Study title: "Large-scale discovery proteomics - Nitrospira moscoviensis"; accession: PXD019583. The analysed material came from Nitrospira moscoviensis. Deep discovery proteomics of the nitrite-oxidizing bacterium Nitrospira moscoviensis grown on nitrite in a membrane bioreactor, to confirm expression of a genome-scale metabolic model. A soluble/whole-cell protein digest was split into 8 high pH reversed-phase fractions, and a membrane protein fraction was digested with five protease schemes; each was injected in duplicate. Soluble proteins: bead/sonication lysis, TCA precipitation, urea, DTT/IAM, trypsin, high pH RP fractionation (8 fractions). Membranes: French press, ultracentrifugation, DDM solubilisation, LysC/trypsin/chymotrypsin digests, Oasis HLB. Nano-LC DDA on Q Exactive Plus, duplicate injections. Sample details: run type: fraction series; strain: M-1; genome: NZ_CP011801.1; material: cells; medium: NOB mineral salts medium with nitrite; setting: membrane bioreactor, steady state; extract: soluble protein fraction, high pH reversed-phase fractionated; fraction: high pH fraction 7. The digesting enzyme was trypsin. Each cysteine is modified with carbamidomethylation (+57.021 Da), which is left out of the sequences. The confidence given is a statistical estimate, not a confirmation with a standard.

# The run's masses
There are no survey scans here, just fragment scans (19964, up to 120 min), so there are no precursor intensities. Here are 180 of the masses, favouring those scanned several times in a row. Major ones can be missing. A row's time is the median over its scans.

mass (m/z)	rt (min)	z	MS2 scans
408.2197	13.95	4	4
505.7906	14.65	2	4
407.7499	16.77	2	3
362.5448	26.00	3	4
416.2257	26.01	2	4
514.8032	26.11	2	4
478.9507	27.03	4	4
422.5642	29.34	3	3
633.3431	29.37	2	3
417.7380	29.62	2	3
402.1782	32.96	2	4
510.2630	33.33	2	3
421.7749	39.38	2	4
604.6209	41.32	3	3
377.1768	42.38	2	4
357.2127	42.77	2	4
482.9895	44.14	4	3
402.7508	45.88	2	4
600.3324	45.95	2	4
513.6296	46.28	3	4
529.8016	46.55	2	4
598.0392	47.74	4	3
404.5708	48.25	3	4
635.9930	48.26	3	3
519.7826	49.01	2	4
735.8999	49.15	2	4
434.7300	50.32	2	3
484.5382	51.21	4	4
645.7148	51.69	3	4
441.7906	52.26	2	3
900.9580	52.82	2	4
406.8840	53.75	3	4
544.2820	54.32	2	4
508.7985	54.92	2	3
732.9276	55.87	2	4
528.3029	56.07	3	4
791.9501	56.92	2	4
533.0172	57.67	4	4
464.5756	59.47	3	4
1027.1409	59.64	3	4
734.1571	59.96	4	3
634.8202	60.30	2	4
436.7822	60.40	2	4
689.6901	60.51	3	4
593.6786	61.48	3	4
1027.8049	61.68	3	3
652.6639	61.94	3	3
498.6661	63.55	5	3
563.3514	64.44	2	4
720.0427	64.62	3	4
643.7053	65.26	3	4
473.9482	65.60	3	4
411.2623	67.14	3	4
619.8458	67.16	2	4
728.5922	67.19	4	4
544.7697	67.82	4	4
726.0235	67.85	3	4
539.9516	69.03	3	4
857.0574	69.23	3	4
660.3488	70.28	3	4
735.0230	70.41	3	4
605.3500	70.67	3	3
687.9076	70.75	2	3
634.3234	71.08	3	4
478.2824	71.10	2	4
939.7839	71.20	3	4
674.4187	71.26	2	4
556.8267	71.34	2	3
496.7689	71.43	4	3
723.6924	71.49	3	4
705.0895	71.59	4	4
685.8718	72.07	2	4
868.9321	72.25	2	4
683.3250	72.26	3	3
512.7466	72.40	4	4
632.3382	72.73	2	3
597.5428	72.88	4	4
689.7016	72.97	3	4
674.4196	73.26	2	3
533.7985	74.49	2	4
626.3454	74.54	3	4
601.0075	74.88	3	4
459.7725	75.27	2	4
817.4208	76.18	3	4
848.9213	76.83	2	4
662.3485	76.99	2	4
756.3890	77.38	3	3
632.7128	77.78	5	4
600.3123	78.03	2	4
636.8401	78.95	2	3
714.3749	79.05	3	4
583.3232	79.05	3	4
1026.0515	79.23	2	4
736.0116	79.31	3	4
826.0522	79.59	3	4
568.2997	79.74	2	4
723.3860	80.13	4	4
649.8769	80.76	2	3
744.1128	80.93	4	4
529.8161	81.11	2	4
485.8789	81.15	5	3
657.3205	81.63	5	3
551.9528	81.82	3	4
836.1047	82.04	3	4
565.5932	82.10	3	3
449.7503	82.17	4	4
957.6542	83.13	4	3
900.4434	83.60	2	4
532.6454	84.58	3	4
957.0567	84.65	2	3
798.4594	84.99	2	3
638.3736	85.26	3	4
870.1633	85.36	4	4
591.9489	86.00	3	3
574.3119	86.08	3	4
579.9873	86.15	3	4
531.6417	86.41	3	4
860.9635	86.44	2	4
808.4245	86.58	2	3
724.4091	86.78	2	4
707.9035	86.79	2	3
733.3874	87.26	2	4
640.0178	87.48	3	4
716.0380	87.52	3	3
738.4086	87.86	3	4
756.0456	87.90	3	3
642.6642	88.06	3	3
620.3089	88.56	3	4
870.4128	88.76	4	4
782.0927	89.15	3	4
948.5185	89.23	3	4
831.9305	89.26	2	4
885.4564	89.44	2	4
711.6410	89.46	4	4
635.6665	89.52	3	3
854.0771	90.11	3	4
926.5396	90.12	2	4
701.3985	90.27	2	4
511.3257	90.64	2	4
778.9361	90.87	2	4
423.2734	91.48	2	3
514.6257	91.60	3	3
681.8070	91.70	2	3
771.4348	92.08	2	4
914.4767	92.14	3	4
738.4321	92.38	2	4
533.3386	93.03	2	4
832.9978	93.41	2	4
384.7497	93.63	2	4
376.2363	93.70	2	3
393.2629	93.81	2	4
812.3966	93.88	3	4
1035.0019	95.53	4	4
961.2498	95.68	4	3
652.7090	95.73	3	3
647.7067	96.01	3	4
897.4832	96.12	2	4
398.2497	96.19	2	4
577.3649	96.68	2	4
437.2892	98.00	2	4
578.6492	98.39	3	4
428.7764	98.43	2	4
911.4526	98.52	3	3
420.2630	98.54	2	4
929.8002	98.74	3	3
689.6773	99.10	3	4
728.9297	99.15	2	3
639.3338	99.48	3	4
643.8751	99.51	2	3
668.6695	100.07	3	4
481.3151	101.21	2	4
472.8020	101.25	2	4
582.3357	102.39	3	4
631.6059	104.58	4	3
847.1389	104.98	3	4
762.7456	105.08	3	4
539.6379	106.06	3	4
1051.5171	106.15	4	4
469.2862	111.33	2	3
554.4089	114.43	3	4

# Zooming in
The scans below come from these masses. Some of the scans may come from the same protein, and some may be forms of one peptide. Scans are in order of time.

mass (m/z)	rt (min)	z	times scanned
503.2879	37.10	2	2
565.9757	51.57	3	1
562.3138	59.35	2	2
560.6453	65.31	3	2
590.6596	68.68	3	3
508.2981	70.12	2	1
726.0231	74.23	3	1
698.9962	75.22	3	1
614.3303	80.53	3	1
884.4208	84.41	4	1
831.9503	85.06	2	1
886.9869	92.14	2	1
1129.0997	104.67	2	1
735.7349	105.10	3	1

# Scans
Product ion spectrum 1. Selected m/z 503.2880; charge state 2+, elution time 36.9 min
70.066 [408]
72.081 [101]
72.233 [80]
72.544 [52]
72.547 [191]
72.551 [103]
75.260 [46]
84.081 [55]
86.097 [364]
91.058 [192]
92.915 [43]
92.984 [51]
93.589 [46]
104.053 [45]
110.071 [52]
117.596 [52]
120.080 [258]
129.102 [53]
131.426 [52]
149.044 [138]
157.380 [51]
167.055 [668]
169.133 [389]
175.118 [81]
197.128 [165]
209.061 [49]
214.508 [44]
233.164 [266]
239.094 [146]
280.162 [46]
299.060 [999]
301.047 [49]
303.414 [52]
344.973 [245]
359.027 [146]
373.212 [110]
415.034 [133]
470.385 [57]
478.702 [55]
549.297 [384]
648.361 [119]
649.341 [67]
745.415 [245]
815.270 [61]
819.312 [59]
Fragment assignments: immonium P (70.07), y5 (549.30), immonium L/I (86.10), a2 (233.16), immonium F (120.08), y7 (745.42), y6 (648.36), y7^2 (373.21), immonium V (72.08), y1 (175.12)
First choice: FIPVTVSSR (98%)

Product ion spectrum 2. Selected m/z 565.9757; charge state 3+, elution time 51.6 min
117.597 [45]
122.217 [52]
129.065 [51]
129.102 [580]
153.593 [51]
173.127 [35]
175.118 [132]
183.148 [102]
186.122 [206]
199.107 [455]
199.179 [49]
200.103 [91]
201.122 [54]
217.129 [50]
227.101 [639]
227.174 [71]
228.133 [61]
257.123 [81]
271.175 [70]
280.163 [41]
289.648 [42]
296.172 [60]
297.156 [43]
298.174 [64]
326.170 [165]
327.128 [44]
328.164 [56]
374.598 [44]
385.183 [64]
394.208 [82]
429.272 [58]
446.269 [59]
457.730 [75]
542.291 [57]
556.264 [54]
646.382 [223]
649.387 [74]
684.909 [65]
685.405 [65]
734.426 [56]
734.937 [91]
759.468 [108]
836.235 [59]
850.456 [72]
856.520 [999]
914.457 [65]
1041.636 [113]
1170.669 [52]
Fragment assignments: y1 (175.12), y8^2 (457.73), y8-CH4SO (850.46), y8 (914.46), y4 (556.26), b3-NH3 (327.13)
First choice: QNTIILVTSAVHM[+15.9949]PR (60%)

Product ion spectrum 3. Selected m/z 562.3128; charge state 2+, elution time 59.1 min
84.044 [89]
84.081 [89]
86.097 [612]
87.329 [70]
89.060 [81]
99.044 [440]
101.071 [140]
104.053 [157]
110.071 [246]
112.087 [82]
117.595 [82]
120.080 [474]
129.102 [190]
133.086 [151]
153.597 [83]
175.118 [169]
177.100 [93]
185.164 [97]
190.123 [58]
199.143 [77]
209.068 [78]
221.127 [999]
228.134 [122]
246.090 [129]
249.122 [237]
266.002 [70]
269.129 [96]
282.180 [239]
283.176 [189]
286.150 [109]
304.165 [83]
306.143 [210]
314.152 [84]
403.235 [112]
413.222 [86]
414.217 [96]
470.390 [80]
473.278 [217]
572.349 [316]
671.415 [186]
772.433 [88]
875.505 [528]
Fragment assignments: a2 (221.13), y8 (875.51), immonium F (120.08), y5 (572.35), b2 (249.12), y4 (473.28), b3 (306.14), y6 (671.42), y1 (175.12), immonium Q (101.07), internal GFVV (403.24), y2-NH3 (286.15), immonium Q-NH3 (84.04), internal GFV (304.17), immonium R-NH3 (112.09), internal VV (199.14)
First choice: TFGFVVVAQR (99%)

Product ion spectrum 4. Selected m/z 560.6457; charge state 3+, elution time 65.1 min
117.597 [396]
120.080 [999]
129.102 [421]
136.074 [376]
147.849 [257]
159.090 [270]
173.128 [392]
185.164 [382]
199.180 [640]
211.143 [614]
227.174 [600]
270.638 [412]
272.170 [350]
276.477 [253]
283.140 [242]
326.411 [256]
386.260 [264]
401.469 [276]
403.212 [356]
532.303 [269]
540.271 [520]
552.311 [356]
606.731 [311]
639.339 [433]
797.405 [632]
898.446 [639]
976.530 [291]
Fragment assignments: y8 (898.45), y7 (797.41), y4 (540.27), y5 (639.34), y4^2 (270.64), y3 (403.21), b5-H2O (552.31), y2 (272.17)
First choice: QNTIILVTSAVHMPR (90%)

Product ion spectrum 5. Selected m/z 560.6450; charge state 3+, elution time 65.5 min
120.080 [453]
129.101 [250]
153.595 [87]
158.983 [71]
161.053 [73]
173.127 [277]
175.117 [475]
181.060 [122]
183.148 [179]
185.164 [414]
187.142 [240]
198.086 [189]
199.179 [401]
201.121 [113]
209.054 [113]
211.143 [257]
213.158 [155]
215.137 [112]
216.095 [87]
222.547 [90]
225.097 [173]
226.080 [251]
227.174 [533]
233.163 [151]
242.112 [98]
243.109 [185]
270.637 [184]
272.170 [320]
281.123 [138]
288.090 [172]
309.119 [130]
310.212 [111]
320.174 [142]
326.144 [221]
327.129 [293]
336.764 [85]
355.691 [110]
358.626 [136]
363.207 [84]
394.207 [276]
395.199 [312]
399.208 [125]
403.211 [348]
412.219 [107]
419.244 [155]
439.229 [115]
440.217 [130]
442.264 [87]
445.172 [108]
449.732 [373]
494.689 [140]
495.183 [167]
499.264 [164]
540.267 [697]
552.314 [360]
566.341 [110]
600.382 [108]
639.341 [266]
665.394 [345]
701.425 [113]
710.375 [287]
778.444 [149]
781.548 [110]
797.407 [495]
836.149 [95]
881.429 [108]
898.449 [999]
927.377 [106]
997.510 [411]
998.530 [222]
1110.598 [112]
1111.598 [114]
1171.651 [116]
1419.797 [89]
Same precursor as scan 4 and at about the same time. The peaks in common include scan 4's y2, y3, y4, y4^2, y5, y7 and y8.
Fragment assignments: y8 (898.45), y4 (540.27), internal II (227.17), y7 (797.41), y1 (175.12), internal LV-CO (185.16), y9 (997.51), internal II-CO (199.18), y8^2 (449.73), b5-H2O (552.31), y3 (403.21), b6-H2O (665.39), y2 (272.17), b3-NH3 (327.13), y6 (710.38), internal VT-CO (173.13), y5 (639.34), b2-NH3 (226.08), internal TI-CO (187.14), b3-H2O (326.14), internal NT-H2O (198.09), b2 (243.11), y4^2 (270.64), b2-H2O (225.10), y9^2 (499.26), internal LV (213.16), y5^2 (320.17), b4-NH3 (440.22), y7^2 (399.21), b4-H2O (439.23), y10+i (1111.60), internal VT (201.12), internal TI (215.14), y10 (1110.60), y6^2 (355.69), y8-NH3 (881.43), y13-H2O (1419.80), internal NTII (442.26), internal NT (216.10)
First choice: QNTIILVTSAVHMPR (99%)

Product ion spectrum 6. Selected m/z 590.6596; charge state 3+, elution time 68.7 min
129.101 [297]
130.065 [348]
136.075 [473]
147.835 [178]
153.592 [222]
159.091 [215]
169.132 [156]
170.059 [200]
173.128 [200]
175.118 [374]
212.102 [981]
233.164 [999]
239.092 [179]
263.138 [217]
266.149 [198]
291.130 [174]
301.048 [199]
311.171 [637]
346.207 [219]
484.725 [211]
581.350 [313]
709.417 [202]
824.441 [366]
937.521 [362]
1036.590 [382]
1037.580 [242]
Fragment assignments: a2 (233.16), internal PN (212.10), internal PNV (311.17), immonium Y (136.08), y9 (1036.59), y1 (175.12), y7 (824.44), y8 (937.52), y5 (581.35), internal VY (263.14), y6 (709.42)
First choice: FIPNVYVIDQHGVIR (90%)

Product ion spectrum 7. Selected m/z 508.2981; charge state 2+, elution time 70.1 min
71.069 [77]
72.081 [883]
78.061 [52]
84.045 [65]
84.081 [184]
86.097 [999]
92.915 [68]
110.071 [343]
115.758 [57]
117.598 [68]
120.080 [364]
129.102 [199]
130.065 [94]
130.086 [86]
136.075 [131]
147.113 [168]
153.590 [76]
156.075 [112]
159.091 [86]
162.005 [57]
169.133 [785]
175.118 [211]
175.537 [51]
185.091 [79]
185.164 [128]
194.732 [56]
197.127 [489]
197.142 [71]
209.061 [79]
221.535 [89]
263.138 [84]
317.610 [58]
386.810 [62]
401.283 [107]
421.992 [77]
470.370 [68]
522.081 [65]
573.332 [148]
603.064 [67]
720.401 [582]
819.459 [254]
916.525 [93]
Fragment assignments: immonium L/I (86.10), immonium V (72.08), a2 (169.13), y6 (720.40), b2 (197.13), immonium F (120.08), y7 (819.46), y1 (175.12), y5 (573.33), y3 (401.28), y8 (916.53)
First choice: VPVFGDLIR (99%)

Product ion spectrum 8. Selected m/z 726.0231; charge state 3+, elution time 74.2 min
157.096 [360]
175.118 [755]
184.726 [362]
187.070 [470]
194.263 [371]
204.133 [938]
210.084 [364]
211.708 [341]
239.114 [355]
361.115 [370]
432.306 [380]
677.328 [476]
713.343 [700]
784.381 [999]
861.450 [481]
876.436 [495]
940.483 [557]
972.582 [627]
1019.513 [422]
Fragment assignments: b7 (784.38), y2 (204.13), b6 (713.34), y8 (861.45), y6 (677.33), internal GE (187.07), y10 (1019.51), internal DNM (361.12), internal VG (157.10), internal TH (239.11)
First choice: MVTHMIAVGESTGALDNMLGK picked at isotope +1 (90%)

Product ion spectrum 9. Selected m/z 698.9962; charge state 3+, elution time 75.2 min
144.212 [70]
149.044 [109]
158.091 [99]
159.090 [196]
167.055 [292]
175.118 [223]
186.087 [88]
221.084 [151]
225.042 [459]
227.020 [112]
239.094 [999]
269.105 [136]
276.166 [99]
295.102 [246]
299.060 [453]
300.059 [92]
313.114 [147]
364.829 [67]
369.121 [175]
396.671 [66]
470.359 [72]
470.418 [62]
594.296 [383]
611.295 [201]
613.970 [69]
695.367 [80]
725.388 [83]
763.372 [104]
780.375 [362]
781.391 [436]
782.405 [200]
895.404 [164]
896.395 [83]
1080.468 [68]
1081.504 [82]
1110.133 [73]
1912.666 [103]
Fragment assignments: b8 (781.39), y5 (594.30), y6 (780.38), y1 (175.12), b6 (611.30), immonium W (159.09), y7 (895.40), b2 (269.11), y1-NH3 (158.09), y2 (276.17), y9 (1080.47)
First choice: HMLTAGIGYANADWGFNTR (99%)

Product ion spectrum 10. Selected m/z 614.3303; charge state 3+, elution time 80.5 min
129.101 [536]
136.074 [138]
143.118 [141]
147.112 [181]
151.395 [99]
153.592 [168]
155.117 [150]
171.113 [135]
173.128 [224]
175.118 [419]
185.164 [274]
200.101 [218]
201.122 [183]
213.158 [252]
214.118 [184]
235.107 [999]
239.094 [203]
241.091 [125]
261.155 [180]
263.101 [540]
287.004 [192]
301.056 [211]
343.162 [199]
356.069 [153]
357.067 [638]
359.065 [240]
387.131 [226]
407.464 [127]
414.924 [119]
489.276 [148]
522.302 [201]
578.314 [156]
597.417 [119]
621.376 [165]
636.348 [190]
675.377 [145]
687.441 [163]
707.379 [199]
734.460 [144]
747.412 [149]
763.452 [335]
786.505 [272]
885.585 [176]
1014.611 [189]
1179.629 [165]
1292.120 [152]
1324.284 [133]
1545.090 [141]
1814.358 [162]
Fragment assignments: y1 (175.12), a2 (173.13), y4 (522.30), b2 (201.12), y10 (1179.63), y5 (621.38), y14^2 (747.41), y12^2 (675.38), y6 (734.46)
First choice: LSFGSGLSDKDLVVFTR (99%)

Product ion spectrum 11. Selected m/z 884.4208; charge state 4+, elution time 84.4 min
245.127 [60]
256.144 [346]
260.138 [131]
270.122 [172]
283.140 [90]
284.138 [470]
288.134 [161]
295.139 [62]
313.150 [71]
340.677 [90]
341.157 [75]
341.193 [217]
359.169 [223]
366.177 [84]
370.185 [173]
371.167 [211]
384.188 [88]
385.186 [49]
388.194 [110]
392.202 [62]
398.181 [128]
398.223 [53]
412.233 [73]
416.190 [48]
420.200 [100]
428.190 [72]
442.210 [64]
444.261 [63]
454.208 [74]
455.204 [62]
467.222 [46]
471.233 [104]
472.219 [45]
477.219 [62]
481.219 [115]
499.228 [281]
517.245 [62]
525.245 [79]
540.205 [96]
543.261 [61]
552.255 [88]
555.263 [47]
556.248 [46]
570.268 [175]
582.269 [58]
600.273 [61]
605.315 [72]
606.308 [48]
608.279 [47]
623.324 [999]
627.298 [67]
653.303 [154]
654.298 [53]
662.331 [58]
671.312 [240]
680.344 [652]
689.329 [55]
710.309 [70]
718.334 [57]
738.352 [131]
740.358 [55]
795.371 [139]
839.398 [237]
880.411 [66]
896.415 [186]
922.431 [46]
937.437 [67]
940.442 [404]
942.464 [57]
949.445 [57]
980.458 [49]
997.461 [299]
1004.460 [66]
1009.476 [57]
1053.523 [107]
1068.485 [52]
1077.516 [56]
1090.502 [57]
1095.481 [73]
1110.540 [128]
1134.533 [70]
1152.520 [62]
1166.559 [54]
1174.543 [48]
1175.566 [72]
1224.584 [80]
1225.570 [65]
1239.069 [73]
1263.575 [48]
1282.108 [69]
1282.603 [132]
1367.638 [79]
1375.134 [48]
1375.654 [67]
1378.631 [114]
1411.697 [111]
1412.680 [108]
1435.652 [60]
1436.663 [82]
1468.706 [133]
Fragment assignments: none made
First choice: no peptide assigned

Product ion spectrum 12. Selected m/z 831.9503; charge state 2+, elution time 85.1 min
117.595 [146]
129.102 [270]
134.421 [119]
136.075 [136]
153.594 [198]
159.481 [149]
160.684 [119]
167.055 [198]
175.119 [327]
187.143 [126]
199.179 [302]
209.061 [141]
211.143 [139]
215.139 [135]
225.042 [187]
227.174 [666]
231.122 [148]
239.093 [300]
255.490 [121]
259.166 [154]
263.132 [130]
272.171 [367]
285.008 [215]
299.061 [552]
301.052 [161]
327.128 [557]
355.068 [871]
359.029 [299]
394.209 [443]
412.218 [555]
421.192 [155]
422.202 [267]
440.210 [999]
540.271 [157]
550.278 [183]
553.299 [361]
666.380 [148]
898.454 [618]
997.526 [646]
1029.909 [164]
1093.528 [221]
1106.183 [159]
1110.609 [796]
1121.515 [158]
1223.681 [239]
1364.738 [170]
Against scan 5, the neutral mass is about 17.03 Da lighter. Recurring here: that scan's y1, y2, y4, y8, y9 and y10.
Fragment assignments: b4 (440.21), y10 (1110.61), internal II (227.17), y9 (997.53), y8 (898.45), b3 (327.13), a4 (412.22), y2 (272.17), b5 (553.30), y1 (175.12), internal II-CO (199.18), b4-H2O (422.20), y11 (1223.68), y4 (540.27), b6 (666.38), internal TI (215.14), internal TI-CO (187.14)
First choice: [-17.0265]-QNTIILVTSAVHMPR (99%)

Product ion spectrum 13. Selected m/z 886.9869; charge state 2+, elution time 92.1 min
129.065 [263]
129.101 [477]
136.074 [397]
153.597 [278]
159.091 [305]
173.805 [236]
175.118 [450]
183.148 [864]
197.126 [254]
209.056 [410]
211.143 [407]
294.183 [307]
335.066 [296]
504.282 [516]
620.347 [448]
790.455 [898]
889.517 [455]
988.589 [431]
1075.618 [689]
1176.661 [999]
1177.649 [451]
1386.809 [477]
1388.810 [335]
Fragment assignments: y11 (1176.66), y7 (790.46), internal PL-CO (183.15), y10 (1075.62), y13 (1386.81), y8 (889.52), y1 (175.12), y5 (620.35), y9 (988.59), internal PL (211.14), b2 (129.07)
First choice: AGEAGPLTSVVGIGLFQR picked at isotope +1 (99%)

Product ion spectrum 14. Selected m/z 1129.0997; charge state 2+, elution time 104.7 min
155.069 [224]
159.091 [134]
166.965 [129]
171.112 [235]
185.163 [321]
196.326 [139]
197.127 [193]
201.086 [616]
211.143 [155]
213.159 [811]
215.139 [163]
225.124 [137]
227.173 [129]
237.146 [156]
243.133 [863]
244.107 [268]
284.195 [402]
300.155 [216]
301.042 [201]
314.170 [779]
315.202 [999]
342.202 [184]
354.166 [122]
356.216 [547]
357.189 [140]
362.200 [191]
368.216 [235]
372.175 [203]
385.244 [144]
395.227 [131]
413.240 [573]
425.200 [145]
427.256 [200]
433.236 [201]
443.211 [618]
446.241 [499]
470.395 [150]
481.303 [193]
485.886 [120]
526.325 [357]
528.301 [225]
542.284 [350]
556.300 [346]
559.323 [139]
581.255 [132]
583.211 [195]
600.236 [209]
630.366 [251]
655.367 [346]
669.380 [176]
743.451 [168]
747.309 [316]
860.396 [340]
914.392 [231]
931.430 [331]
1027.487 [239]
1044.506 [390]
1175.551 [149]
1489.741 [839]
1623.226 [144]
Fragment assignments: y3 (315.20), y13 (1489.74), b2 (213.16), internal AEL (314.17), internal AELE (443.21), b4 (413.24), internal LEL (356.22), y4 (446.24), b3 (284.20), b5 (526.33), b6 (655.37), a2 (185.16), internal PSDWNF (747.31), y6 (630.37), internal VAE (300.16), internal PSDWN (600.24), internal ELE (372.18), y7 (743.45), a4 (385.24), y5 (559.32), immonium W (159.09), b4-H2O (395.23), internal ELE-H2O (354.17)
First choice: LVAELELPSDWNFLALMPAK (99%)

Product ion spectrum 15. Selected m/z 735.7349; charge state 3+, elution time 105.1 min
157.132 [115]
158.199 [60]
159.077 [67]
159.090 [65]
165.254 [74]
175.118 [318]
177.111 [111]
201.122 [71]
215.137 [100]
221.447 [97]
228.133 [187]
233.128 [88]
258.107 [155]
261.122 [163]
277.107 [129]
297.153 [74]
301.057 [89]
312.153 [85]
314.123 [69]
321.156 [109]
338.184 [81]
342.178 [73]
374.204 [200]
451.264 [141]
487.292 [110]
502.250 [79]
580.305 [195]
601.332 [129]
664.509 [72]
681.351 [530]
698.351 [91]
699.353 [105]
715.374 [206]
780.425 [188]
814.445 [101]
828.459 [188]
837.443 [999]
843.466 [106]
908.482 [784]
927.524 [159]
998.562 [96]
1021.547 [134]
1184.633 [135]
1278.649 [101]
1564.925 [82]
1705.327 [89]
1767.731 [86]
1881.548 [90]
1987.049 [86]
Fragment assignments: y7 (837.44), y8 (908.48), y5 (681.35), y1 (175.12), b7 (715.37), internal PYL (374.20), y4 (580.31), y6 (780.43), b8 (828.46), b3 (228.13), internal PY (261.12), b9 (927.52), internal AAD (258.11), y3 (451.26), b12 (1184.63), internal PYLL (487.29), y2-NH3 (321.16), y12 (1278.65), b10 (998.56), b7-NH3 (698.35), internal PY-CO (233.13), y2 (338.18), b4 (342.18), internal VT (201.12)
First choice: GGINPYLLVAADIAGVTEIYR (99%)

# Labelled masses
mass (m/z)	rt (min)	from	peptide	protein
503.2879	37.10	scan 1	FIPVTVSSR	Uncharacterized protein (A0A0K2G884)
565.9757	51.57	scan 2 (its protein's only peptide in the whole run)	QNTIILVTSAVHM[+15.9949]PR (uncertain)	DUF218 domain-containing protein (A0A0K2GIF6), if the peptide is right (rests on one peptide)
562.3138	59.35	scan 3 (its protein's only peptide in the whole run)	TFGFVVVAQR	YcfA family protein (A0A0K2GJP0) (rests on one peptide)
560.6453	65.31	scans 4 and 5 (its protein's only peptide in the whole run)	QNTIILVTSAVHMPR	DUF218 domain-containing protein (A0A0K2GIF6) (rests on one peptide)
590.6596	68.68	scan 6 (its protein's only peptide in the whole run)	FIPNVYVIDQHGVIR	Putative Thiol:disulfide interchange protein DsbE (A0A0K2G9X7) (rests on one peptide)
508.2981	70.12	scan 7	VPVFGDLIR	pilC
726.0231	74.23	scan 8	MVTHMIAVGESTGALDNMLGK picked at isotope +1	pilC
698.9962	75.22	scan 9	HMLTAGIGYANADWGFNTR	fecA
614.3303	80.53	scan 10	LSFGSGLSDKDLVVFTR	pilC
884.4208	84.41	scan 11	no label	-
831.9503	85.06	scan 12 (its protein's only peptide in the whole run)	[-17.0265]-QNTIILVTSAVHMPR	DUF218 domain-containing protein (A0A0K2GIF6) (rests on one peptide)
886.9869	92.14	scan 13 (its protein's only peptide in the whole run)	AGEAGPLTSVVGIGLFQR picked at isotope +1	Bifunctional IPC transferase and DIPP synthase (A0A0K2G7U2) (rests on one peptide)
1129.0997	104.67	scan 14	LVAELELPSDWNFLALMPAK	Uncharacterized protein (A0A0K2G884)
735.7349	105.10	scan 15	GGINPYLLVAADIAGVTEIYR	hisD

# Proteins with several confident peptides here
- Scans 1 and 14: 2 peptides of Uncharacterized protein (NITMOv2_0732, A0A0K2G884). These scans cover residues 381-389 and 419-438 of its 567 residues.
- Scans 7, 8 and 10: 3 peptides of Type IV pilus biogenesis protein PilC (pilC, A0A0K2G7Z0). These scans cover residues 53-69, 258-266 and 333-353 of its 404 residues.